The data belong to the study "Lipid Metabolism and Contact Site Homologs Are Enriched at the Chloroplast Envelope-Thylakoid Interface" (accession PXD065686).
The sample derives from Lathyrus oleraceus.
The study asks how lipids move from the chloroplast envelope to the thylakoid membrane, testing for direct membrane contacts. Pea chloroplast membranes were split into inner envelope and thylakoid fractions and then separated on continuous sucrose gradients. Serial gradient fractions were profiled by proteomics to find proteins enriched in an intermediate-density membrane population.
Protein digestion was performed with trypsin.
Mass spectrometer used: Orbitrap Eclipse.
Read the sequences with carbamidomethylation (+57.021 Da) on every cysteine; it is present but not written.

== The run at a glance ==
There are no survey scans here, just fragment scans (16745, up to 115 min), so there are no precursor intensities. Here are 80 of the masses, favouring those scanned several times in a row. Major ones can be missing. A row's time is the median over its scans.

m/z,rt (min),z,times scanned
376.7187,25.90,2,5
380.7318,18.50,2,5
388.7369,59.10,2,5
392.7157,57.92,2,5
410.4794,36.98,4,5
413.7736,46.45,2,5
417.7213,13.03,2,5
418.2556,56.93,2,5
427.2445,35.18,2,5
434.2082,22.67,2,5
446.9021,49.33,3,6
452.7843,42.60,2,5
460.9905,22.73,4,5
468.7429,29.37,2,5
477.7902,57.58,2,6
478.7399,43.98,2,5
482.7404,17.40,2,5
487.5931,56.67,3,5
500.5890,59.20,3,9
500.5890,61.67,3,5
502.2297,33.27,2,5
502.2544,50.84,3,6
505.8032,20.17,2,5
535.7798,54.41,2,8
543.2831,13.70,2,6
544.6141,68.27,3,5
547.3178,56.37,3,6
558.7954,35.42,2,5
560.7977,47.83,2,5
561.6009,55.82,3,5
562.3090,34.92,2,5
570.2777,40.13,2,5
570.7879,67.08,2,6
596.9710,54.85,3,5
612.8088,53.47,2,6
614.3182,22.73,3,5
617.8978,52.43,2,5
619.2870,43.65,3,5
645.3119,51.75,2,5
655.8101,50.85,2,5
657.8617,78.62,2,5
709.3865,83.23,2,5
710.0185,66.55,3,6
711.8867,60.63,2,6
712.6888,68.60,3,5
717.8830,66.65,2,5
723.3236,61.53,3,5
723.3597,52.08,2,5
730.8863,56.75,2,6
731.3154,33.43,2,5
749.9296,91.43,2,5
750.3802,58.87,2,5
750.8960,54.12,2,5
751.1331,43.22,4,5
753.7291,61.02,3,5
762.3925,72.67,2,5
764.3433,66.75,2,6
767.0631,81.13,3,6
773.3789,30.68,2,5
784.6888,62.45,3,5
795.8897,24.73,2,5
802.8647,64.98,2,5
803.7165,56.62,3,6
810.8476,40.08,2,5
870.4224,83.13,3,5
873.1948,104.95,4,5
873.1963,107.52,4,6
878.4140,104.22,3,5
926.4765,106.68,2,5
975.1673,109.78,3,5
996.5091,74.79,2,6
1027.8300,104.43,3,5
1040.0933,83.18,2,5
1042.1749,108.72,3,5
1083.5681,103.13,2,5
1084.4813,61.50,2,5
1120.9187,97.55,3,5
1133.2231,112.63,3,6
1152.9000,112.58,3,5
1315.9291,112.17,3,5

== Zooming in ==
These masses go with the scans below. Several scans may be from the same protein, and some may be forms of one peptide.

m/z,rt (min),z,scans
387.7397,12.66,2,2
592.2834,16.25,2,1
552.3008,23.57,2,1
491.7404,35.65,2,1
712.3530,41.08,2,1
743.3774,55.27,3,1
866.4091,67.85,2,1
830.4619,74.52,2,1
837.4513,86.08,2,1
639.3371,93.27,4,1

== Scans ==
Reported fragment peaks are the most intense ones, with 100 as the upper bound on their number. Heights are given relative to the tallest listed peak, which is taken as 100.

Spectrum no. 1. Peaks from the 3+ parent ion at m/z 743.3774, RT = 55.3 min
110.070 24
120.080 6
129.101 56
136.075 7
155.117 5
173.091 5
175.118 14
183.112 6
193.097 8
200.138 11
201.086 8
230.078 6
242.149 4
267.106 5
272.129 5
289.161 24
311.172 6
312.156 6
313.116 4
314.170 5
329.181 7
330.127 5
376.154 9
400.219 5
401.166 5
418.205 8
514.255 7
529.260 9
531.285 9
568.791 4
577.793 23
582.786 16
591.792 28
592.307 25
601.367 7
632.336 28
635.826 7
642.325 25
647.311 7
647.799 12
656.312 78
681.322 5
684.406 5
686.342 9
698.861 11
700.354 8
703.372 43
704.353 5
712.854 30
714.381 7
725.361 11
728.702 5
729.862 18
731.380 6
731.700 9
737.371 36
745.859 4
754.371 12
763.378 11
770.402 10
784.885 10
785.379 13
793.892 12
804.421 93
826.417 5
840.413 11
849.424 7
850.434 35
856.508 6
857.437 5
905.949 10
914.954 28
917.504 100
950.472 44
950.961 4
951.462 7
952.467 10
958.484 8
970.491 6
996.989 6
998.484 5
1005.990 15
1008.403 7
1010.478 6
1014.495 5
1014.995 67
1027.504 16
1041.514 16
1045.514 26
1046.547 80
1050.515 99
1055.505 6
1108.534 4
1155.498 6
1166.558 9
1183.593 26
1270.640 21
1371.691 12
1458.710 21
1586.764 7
Possible peptides:
1) KAEAELQSTSHELTATLENR	very strong
Source protein: MAR-binding filament-like protein 1-1 (KIW84_074473, A0A9D4ZZZ5)
Peak labels: y1+ +R at 175.118 | y2+ +N at 289.161 | y3+ +E at 418.205 | y4+ +L at 531.285 | y5+ +T at 632.336 | y6+ +A at 703.372 | y7+ +T at 804.421 | y8+ +L at 917.504 | y9+ +E at 1046.547 | y10++ +H at 592.307 | y11+ +S at 1270.640 | y11++ at 635.826 | y12+ +T at 1371.691 | y12++ at 686.342 | y13+ +S at 1458.710 | y13++ at 729.862 | y14+ +Q at 1586.764 | y14++ at 793.892 | y15++ +L at 850.434 | y16++ +E at 914.954 | y17++ +A at 950.472 | y18++ +E at 1014.995 | y19++ +A at 1050.515 | b2+ +KA at 200.138 | b3+ +E at 329.181 | b4+ +A at 400.219 | b5+ +E at 529.260 | b7+ +LQ at 770.402 | b8+ +S at 857.437 | b9+ +T at 958.484 | b10+ +S at 1045.514 | b11++ +H at 591.792 | b12++ +E at 656.312 | b13++ +L at 712.854 | b14++ +T at 763.378 | b16++ +AT at 849.424 | b18++ +LE at 970.491 | b19++ +N at 1027.504 | y14-H2O++ at 784.885 | y14-NH3++ at 785.379 | y18-H2O++ at 1005.990 | y19-H2O++ at 1041.514 | b2-NH3+ at 183.112 | b3-H2O+ at 311.172 | b3-NH3+ at 312.156 | b8-NH3+ at 840.413 | b11-H2O++ at 582.786 | b12-H2O++ at 647.311 | b12-NH3++ at 647.799 | b14-H2O++ at 754.371 | prec-H2O+++ at 737.371 | int(TA) at 173.091 | int(AE) at 201.086 | int(LQ) at 242.149 | int(AEL) at 314.170 | int(EAE) at 330.127 | int(AEAE) at 401.166 | H immonium at 110.070

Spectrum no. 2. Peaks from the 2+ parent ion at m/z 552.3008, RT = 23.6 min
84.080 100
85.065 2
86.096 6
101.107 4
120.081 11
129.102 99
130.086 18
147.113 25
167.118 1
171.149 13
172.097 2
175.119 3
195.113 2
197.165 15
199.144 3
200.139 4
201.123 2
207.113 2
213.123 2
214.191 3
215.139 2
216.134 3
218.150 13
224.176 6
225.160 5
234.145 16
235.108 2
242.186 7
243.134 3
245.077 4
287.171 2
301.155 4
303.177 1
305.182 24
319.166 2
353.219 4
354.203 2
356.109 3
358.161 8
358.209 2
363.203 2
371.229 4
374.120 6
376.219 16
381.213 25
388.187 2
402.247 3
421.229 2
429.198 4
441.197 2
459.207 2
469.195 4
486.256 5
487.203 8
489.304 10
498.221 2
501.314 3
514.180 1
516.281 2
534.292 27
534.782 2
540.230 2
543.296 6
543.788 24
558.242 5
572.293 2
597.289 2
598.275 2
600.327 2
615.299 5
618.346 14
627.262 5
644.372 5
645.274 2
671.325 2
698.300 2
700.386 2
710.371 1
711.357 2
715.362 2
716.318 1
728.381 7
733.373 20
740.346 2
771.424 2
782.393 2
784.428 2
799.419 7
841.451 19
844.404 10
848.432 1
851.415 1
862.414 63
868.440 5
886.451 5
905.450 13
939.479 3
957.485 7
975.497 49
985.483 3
Possible peptides:
1) KLEDELASAK	very strong
Source protein: MAR-binding filament-like protein 1-1 (KIW84_074473, A0A9D4ZZZ5)
Peak labels: y1+ +K at 147.113 | y2+ +A at 218.150 | y3+ +S at 305.182 | y4+ +A at 376.219 | y5+ +L at 489.304 | y6+ +E at 618.346 | y7+ +D at 733.373 | y8+ +E at 862.414 | y9+ +L at 975.497 | b2+ +KL at 242.186 | b3+ +E at 371.229 | b4+ +D at 486.256 | b5+ +E at 615.299 | b6+ +L at 728.381 | b7+ +A at 799.419 | b8+ +S at 886.451 | b9+ +A at 957.485 | y1-H2O+ at 129.102 | y1-NH3+ at 130.086 | y2-H2O+ at 200.139 | y2-NH3+ at 201.123 | y3-H2O+ at 287.171 | y4-H2O+ at 358.209 | y7-H2O+ at 715.362 | y8-H2O+ at 844.404 | b2-H2O+ at 224.176 | b2-NH3+ at 225.160 | b3-H2O+ at 353.219 | b3-NH3+ at 354.203 | b5-H2O+ at 597.289 | b5-NH3+ at 598.275 | b6-H2O+ at 710.371 | b6-NH3+ at 711.357 | b7-NH3+ at 782.393 | b8-H2O+ at 868.440 | b9-H2O+ at 939.479 | a1+ at 101.107 | a2+ at 214.191 | a6+ at 700.386 | a7+ at 771.424 | prec-H2O++ at 543.296 | prec-NH3++ at 543.788 | int(LE-CO) at 215.139 | int(LE) at 243.134 | int(ED) at 245.077 | int(EDE-H2O) at 356.109 | int(LED) at 358.161 | int(EDE) at 374.120 | int(DELA) at 429.198 | int(LEDE) at 487.203 | K-NH3 immonium at 84.080 | L/I immonium at 86.096

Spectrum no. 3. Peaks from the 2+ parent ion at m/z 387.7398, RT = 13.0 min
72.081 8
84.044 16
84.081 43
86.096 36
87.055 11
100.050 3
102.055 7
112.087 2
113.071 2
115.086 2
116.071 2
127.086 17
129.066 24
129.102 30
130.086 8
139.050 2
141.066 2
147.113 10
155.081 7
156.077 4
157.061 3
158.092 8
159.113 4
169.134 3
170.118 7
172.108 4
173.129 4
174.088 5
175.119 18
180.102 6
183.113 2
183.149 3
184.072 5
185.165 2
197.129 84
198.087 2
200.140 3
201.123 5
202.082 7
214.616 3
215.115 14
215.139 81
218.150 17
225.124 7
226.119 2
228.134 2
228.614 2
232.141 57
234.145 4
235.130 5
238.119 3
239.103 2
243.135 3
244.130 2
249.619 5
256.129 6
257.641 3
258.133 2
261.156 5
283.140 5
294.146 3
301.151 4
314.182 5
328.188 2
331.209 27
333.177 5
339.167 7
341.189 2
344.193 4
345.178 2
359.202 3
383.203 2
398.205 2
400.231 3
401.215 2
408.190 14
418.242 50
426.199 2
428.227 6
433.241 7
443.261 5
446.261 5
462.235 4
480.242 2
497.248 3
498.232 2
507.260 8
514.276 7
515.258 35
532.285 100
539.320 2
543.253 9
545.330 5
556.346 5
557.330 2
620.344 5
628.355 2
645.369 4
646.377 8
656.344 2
Possible peptides:
1) KTVLDAK	strong
Source protein: MAR-binding filament-like protein 1-1 (KIW84_074473, A0A9D4ZZZ5)
Peak labels: y1+ +K at 147.113 | y2+ +A at 218.150 | y3+ +D at 333.177 | y4+ +L at 446.261 | y5+ +V at 545.330 | y6+ +T at 646.377 | b5+ at 557.330 | y1-H2O+ at 129.102 | y1-NH3+ at 130.086 | y2-H2O+ at 200.140 | y2-NH3+ at 201.123 | b5-H2O+ at 539.320 | V immonium at 72.081 | K-NH3 immonium at 84.081 | L/I immonium at 86.096

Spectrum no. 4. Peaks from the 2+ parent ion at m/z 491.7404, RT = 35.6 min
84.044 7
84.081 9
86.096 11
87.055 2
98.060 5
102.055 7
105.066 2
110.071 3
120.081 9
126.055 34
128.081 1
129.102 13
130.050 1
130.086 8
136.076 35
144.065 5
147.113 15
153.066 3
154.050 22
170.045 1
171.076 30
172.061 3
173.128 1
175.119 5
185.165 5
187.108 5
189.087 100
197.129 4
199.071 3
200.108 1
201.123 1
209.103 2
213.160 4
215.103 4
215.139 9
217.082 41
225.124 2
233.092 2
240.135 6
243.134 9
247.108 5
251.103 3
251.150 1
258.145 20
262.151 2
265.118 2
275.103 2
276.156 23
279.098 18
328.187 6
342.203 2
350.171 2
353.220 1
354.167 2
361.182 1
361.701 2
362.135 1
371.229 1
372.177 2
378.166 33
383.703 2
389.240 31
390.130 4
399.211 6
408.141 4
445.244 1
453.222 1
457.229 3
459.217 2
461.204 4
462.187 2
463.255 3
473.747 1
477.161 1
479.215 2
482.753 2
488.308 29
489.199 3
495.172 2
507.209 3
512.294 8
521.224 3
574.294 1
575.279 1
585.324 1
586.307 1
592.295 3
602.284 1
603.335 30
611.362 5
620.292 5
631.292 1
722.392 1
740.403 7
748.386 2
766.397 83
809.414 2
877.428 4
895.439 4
Possible peptides:
1) SEYDVLEK	very strong
Source protein: MAR-binding filament-like protein 1-1 (KIW84_074473, A0A9D4ZZZ5)
Peak labels: y1+ +K at 147.113 | y2+ +E at 276.156 | y3+ +L at 389.240 | y4+ +V at 488.308 | y5+ +D at 603.335 | y6+ +Y at 766.397 | y6++ at 383.703 | y7+ +E at 895.439 | b2+ +SE at 217.082 | b4+ +YD at 495.172 | y1-H2O+ at 129.102 | y1-NH3+ at 130.086 | y2-H2O+ at 258.145 | y3-H2O+ at 371.229 | y5-H2O+ at 585.324 | y5-NH3+ at 586.307 | y6-H2O+ at 748.386 | y7-H2O+ at 877.428 | b2-H2O+ at 199.071 | b3-H2O+ at 362.135 | b4-H2O+ at 477.161 | a2+ at 189.087 | int(VL-CO) at 185.165 | int(DV-CO) at 187.108 | int(VL) at 213.160 | int(DV) at 215.103 | int(LE-CO) at 215.139 | int(LE-H2O) at 225.124 | int(LE) at 243.134 | int(YD-CO) at 251.103 | int(YD) at 279.098 | int(DVL) at 328.187 | int(VLE) at 342.203 | int(YDV) at 378.166 | int(EYD-H2O) at 390.130 | int(EYD) at 408.141 | int(DVLE) at 457.229 | int(EYDV) at 507.209 | E-H2O immonium at 84.044 | K-NH3 immonium at 84.081 | L/I immonium at 86.096 | E immonium at 102.055 | Y immonium at 136.076

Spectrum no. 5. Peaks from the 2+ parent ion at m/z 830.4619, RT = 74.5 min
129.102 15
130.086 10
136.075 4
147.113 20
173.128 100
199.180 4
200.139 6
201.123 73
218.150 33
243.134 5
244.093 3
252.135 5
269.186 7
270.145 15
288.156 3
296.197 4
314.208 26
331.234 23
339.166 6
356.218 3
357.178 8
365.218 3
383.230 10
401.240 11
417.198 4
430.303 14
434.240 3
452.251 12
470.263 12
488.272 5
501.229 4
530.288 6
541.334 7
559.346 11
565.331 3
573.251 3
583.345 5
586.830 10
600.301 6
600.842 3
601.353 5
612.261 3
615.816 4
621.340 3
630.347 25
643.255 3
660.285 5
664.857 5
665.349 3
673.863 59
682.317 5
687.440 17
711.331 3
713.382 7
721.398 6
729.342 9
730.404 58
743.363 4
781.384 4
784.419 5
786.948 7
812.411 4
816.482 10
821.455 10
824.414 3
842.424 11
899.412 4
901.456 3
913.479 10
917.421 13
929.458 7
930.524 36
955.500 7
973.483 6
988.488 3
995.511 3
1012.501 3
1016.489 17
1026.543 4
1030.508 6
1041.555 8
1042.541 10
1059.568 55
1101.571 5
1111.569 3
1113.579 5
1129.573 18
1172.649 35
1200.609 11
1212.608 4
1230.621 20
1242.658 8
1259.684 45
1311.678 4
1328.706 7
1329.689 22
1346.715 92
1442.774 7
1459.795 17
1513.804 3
Possible peptides:
1) SLISSLENEKEVLAK	very strong
Source protein: MAR-binding filament-like protein 1-1 (KIW84_074473, A0A9D4ZZZ5)
Peak labels: y1+ +K at 147.113 | y2+ +A at 218.150 | y3+ +L at 331.234 | y4+ +V at 430.303 | y5+ +E at 559.346 | y6+ +K at 687.440 | y7+ +E at 816.482 | y8+ +N at 930.524 | y9+ +E at 1059.568 | y9++ at 530.288 | y10+ +L at 1172.649 | y10++ at 586.830 | y11+ +S at 1259.684 | y11++ at 630.347 | y12+ +S at 1346.715 | y12++ at 673.863 | y13+ +I at 1459.795 | y14++ +L at 786.948 | b2+ +SL at 201.123 | b3+ +I at 314.208 | b4+ +S at 401.240 | b5+ +S at 488.272 | b6+ +L at 601.353 | b7+ +E at 730.404 | b9+ +NE at 973.483 | b10+ +K at 1101.571 | b11+ +E at 1230.621 | b11++ at 615.816 | b12+ +V at 1329.689 | b12++ at 665.349 | b13+ +L at 1442.774 | b14+ +A at 1513.804 | y1-H2O+ at 129.102 | y1-NH3+ at 130.086 | y2-H2O+ at 200.139 | y5-H2O+ at 541.334 | y9-H2O+ at 1041.555 | y9-NH3+ at 1042.541 | y11-NH3+ at 1242.658 | y11-H2O++ at 621.340 | y12-H2O+ at 1328.706 | y12-H2O++ at 664.857 | y13-H2O++ at 721.398 | b3-H2O+ at 296.197 | b4-H2O+ at 383.230 | b5-H2O+ at 470.263 | b6-H2O+ at 583.345 | b11-H2O+ at 1212.608 | b12-H2O+ at 1311.678 | b13-NH3++ at 713.382 | a2+ at 173.128 | prec-H2O++ at 821.455 | int(LE) at 243.134 | int(EN) at 244.093 | int(ISS-H2O) at 270.145 | int(ISS) at 288.156 | int(LEN-H2O) at 339.166 | int(LEN) at 357.178 | int(SSLE) at 417.198 | int(ENEK) at 501.229

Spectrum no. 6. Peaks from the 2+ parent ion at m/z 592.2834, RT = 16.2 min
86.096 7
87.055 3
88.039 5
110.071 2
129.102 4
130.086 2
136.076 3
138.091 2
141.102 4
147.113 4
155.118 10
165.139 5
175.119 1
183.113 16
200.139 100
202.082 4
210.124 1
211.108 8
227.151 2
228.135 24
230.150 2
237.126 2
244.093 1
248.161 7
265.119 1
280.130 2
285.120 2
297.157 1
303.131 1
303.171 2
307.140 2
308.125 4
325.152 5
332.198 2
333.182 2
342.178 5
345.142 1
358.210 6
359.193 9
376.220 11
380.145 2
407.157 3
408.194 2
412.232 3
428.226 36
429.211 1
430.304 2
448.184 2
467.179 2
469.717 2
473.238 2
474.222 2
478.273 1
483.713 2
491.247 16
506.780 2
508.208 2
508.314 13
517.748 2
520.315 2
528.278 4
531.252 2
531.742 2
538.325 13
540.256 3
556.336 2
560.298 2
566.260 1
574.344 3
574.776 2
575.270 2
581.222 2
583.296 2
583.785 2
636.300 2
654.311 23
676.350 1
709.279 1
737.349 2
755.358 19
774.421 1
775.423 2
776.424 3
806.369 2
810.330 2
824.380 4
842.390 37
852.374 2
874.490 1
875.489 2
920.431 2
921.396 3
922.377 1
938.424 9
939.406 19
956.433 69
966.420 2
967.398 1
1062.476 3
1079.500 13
Possible peptides:
1) NLNSTYDQTK	very strong
Source protein: MAR-binding filament-like protein 1-1 (KIW84_074473, A0A9D4ZZZ5)
Peak labels: y1+ +K at 147.113 | y2+ +T at 248.161 | y3+ +Q at 376.220 | y4+ +D at 491.247 | y5+ +Y at 654.311 | y6+ +T at 755.358 | y7+ +S at 842.390 | y8+ +N at 956.433 | b2+ +NL at 228.135 | b3+ +N at 342.178 | b4+ +S at 429.211 | y1-H2O+ at 129.102 | y1-NH3+ at 130.086 | y2-H2O+ at 230.150 | y3-H2O+ at 358.210 | y3-NH3+ at 359.193 | y4-H2O+ at 473.238 | y4-NH3+ at 474.222 | y5-H2O+ at 636.300 | y6-H2O+ at 737.349 | y7-H2O+ at 824.380 | y8-H2O+ at 938.424 | y8-NH3+ at 939.406 | y8-H2O++ at 469.717 | b2-H2O+ at 210.124 | b2-NH3+ at 211.108 | b3-NH3+ at 325.152 | a1+ at 87.055 | a2+ at 200.139 | int(NS) at 202.082 | int(TY-CO) at 237.126 | int(DQ) at 244.093 | int(TY) at 265.119 | int(NST-H2O) at 285.120 | int(NST) at 303.131 | int(DQT) at 345.142 | int(TYD) at 380.145 | int(YDQ) at 407.157 | int(STYD) at 467.179 | int(TYDQ) at 508.208 | L/I immonium at 86.096 | D immonium at 88.039 | Y immonium at 136.076

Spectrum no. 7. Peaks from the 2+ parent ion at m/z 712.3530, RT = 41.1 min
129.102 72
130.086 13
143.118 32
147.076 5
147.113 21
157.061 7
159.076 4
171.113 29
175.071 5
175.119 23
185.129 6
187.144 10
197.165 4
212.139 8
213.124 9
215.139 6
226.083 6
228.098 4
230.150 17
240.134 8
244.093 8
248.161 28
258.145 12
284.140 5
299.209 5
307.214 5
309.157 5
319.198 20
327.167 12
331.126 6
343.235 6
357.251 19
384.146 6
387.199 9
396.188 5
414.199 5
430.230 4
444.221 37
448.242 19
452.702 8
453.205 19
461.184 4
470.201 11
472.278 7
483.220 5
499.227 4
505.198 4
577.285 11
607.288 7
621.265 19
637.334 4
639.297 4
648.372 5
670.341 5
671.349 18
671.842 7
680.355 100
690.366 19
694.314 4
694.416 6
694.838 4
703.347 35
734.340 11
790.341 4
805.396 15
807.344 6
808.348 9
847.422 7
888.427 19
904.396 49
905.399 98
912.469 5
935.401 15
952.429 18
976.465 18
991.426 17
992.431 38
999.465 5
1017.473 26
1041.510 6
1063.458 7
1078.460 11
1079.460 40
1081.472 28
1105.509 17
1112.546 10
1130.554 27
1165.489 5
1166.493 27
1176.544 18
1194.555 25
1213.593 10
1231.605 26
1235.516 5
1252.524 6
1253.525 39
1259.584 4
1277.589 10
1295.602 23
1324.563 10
Possible peptides:
1) KTIEM[Oxidation]DLEEATK	very strong
Source protein: MAR-binding filament-like protein 1-1 (KIW84_074473, A0A9D4ZZZ5)
Peak labels: y1+ +K at 147.113 | y2+ +T at 248.161 | y3+ +A at 319.198 | y4+ +E at 448.242 | y5+ +E at 577.285 | y6+ +L at 690.366 | y7+ +D at 805.396 | y8+ +M[Oxidation] at 952.429 | y9+ +E at 1081.472 | y10+ +I at 1194.555 | y11+ +T at 1295.602 | b2+ +KT at 230.150 | b3+ +I at 343.235 | b4+ +E at 472.278 | b6+ +M[Oxidation]D at 734.340 | b7+ +L at 847.422 | b8+ +E at 976.465 | b9+ +E at 1105.509 | b10+ +A at 1176.544 | b11+ +T at 1277.589 | b11++ at 639.297 | y1-H2O+ at 129.102 | y1-NH3+ at 130.086 | y4-H2O+ at 430.230 | y8-CH4SO+ at 888.427 | y8-NH3+ at 935.401 | y9-CH4SO+ at 1017.473 | y9-H2O+ at 1063.458 | y10-CH4SO+ at 1130.554 | y11-CH4SO+ at 1231.605 | b2-H2O+ at 212.139 | b2-NH3+ at 213.124 | b6-CH4SO+ at 670.341 | b8-CH4SO+ at 912.469 | b9-CH4SO+ at 1041.510 | b10-CH4SO+ at 1112.546 | b11-CH4SO+ at 1213.593 | b11-H2O+ at 1259.584 | prec-CH4SO++ at 680.355 | prec-H2O++ at 703.347 | int(IEM[Oxidation]D) at 505.198

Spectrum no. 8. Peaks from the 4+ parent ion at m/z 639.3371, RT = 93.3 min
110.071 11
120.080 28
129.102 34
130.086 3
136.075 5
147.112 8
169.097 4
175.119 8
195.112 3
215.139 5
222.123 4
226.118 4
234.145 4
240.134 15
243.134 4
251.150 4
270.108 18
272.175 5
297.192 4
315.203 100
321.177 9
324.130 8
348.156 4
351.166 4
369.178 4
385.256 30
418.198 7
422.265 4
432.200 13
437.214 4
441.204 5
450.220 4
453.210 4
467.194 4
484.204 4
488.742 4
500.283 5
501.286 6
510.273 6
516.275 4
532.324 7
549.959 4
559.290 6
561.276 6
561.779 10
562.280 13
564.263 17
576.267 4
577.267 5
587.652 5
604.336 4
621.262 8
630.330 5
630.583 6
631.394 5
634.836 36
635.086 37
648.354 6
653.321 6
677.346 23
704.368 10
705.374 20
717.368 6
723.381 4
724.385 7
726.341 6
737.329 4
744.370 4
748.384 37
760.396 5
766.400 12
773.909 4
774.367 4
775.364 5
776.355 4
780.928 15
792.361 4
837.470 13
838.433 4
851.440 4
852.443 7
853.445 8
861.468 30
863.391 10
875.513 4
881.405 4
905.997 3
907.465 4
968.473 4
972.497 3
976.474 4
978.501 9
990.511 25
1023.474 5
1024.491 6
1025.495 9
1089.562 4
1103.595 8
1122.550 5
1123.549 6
Possible peptides:
1) EKEDELHLLTDKLELALNESSK	very strong
Source protein: MAR-binding filament-like protein 1-1 (KIW84_074473, A0A9D4ZZZ5)
Peak labels: y1+ +K at 147.112 | y2+ +S at 234.145 | y3+ +S at 321.177 | y4+ +E at 450.220 | y5+ +N at 564.263 | y6+ +L at 677.346 | y7+ +A at 748.384 | y8+ +L at 861.468 | y9+ +E at 990.511 | y10+ +L at 1103.595 | y13++ +TDK at 724.385 | y14++ +L at 780.928 | y15++ +L at 837.470 | y16++ +H at 905.997 | y16+++ at 604.336 | y19+++ +DEL at 723.381 | y20+++ +E at 766.400 | b7+ at 881.405 | b7++ at 441.204 | y1-H2O+ at 129.102 | y1-NH3+ at 130.086 | y9-H2O+ at 972.497 | b2-H2O+ at 240.134 | b3-H2O+ at 369.178 | b4-H2O+ at 484.204 | b7-H2O+ at 863.391 | b8-H2O+ at 976.474 | b8-H2O++ at 488.742 | b9-H2O+ at 1089.562 | b11-H2O++ at 653.321 | b12-H2O++ at 717.368 | b13-H2O++ at 773.909 | b14-H2O++ at 838.433 | prec-H2O++++ at 634.836 | prec-NH3++++ at 635.086 | int(LT) at 215.139 | int(EL) at 243.134 | int(LH) at 251.150 | H immonium at 110.071

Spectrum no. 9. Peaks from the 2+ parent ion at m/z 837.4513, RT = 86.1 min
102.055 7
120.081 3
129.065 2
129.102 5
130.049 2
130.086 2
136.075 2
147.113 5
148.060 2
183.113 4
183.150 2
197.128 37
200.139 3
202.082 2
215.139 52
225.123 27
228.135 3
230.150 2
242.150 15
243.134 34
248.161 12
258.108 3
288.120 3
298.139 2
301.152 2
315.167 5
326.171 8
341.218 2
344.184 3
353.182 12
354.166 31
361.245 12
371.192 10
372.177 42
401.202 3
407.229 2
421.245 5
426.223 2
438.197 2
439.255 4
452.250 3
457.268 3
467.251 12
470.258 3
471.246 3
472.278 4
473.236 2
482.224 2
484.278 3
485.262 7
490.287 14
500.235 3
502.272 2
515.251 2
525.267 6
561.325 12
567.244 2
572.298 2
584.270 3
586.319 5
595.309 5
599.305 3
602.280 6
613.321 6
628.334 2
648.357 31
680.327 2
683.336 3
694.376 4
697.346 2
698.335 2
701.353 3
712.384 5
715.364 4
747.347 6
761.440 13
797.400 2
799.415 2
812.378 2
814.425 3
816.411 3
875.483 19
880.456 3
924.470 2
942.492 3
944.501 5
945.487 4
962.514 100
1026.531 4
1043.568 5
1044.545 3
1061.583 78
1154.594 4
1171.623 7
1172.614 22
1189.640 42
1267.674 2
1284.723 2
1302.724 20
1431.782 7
Possible peptides:
1) ELELQVSNLSAELTK	very strong
Source protein: MAR-binding filament-like protein 1-1 (KIW84_074473, A0A9D4ZZZ5)
Peak labels: y1+ +K at 147.113 | y2+ +T at 248.161 | y3+ +L at 361.245 | y4+ +E at 490.287 | y5+ +A at 561.325 | y6+ +S at 648.357 | y7+ +L at 761.440 | y8+ +N at 875.483 | y9+ +S at 962.514 | y10+ +V at 1061.583 | y11+ +Q at 1189.640 | y12+ +L at 1302.724 | b2+ +EL at 243.134 | b3+ +E at 372.177 | b4+ +L at 485.262 | b5+ +Q at 613.321 | b6+ +V at 712.384 | b7+ +S at 799.415 | y1-H2O+ at 129.102 | y1-NH3+ at 130.086 | y2-H2O+ at 230.150 | y4-H2O+ at 472.278 | y9-H2O+ at 944.501 | y9-NH3+ at 945.487 | y10-H2O+ at 1043.568 | y11-H2O+ at 1171.623 | y11-NH3+ at 1172.614 | y11-H2O++ at 586.319 | y12-H2O+ at 1284.723 | b2-H2O+ at 225.123 | b3-H2O+ at 354.166 | b4-H2O+ at 467.251 | b5-H2O+ at 595.309 | b6-H2O+ at 694.376 | a1+ at 102.055 | a2+ at 215.139 | a3+ at 344.184 | a4+ at 457.268 | int(QV-CO) at 200.139 | int(SN) at 202.082 | int(QV) at 228.135 | int(LQ) at 242.150 | int(SAE) at 288.120 | int(VSN) at 301.152 | int(QVS) at 315.167 | int(LQV) at 341.218 | int(ELQ-H2O) at 353.182 | int(ELQ) at 371.192 | int(LSAE) at 401.202 | int(ELQV) at 470.258 | int(LELQ) at 484.278

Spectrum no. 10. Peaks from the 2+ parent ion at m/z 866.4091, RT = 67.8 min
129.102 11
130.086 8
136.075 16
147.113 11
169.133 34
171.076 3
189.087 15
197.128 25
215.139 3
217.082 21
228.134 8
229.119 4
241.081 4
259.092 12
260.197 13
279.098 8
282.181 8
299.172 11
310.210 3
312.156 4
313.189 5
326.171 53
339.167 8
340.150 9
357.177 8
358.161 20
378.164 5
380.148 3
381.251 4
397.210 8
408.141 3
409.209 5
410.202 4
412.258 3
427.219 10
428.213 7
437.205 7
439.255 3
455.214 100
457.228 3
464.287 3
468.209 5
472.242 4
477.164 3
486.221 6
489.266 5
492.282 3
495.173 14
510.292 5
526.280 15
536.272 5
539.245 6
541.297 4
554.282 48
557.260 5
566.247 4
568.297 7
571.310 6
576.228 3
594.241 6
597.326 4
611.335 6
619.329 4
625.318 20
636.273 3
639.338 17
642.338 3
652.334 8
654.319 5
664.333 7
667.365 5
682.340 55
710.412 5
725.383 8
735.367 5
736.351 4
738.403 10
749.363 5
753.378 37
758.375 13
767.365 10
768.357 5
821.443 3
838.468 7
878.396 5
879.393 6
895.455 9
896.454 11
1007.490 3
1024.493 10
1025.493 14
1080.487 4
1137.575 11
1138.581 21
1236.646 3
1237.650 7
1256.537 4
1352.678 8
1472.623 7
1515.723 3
Possible peptides:
1) SEYDVLEKDYNDLK with an M+1 precursor	very strong
Source protein: MAR-binding filament-like protein 1-1 (KIW84_074473, A0A9D4ZZZ5)
Peak labels: y1+ +K at 147.113 | y2+ +L at 260.197 | y4+ +ND at 489.266 | y5+ +Y at 652.334 | y7+ +KD at 895.455 | y8+ +E at 1024.493 | y9+ +L at 1137.575 | y10+ +V at 1236.646 | b2+ +SE at 217.082 | b3+ +Y at 380.148 | b4+ +D at 495.173 | b5+ +V at 594.241 | y1-H2O+ at 129.102 | y1-NH3+ at 130.086 | y4-NH3+ at 472.242 | y12-NH3++ at 749.363 | b4-H2O+ at 477.164 | b5-H2O+ at 576.228 | a2+ at 189.087 | a5+ at 566.247 | Y immonium at 136.075 | y7+ iso1 at 896.454 | y8+ iso1 at 1025.493 | y9+ iso1 at 1138.581 | y10+ iso1 at 1237.650

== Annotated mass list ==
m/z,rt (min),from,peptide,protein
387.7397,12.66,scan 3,KTVLDAK,MAR-binding filament-like protein 1-1 (A0A9D4ZZZ5)
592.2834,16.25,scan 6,NLNSTYDQTK,MAR-binding filament-like protein 1-1 (A0A9D4ZZZ5)
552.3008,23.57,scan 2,KLEDELASAK,MAR-binding filament-like protein 1-1 (A0A9D4ZZZ5)
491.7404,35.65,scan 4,SEYDVLEK,MAR-binding filament-like protein 1-1 (A0A9D4ZZZ5)
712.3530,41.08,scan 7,KTIEM[Oxidation]DLEEATK,MAR-binding filament-like protein 1-1 (A0A9D4ZZZ5)
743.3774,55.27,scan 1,KAEAELQSTSHELTATLENR,MAR-binding filament-like protein 1-1 (A0A9D4ZZZ5)
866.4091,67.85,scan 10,SEYDVLEKDYNDLK with an M+1 precursor,MAR-binding filament-like protein 1-1 (A0A9D4ZZZ5)
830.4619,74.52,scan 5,SLISSLENEKEVLAK,MAR-binding filament-like protein 1-1 (A0A9D4ZZZ5)
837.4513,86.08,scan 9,ELELQVSNLSAELTK,MAR-binding filament-like protein 1-1 (A0A9D4ZZZ5)
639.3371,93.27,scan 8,EKEDELHLLTDKLELALNESSK,MAR-binding filament-like protein 1-1 (A0A9D4ZZZ5)

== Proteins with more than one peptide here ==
- Scans 1, 2, 3, 4, 5, 6, 7, 8, 9 and 10: 10 peptides of MAR-binding filament-like protein 1-1 (KIW84_074473, A0A9D4ZZZ5). These scans cover residues 397-406, 456-469, 475-481, 485-506, 569-583, 615-634, 684-695, 716-730 and 769-778 of its 829 residues.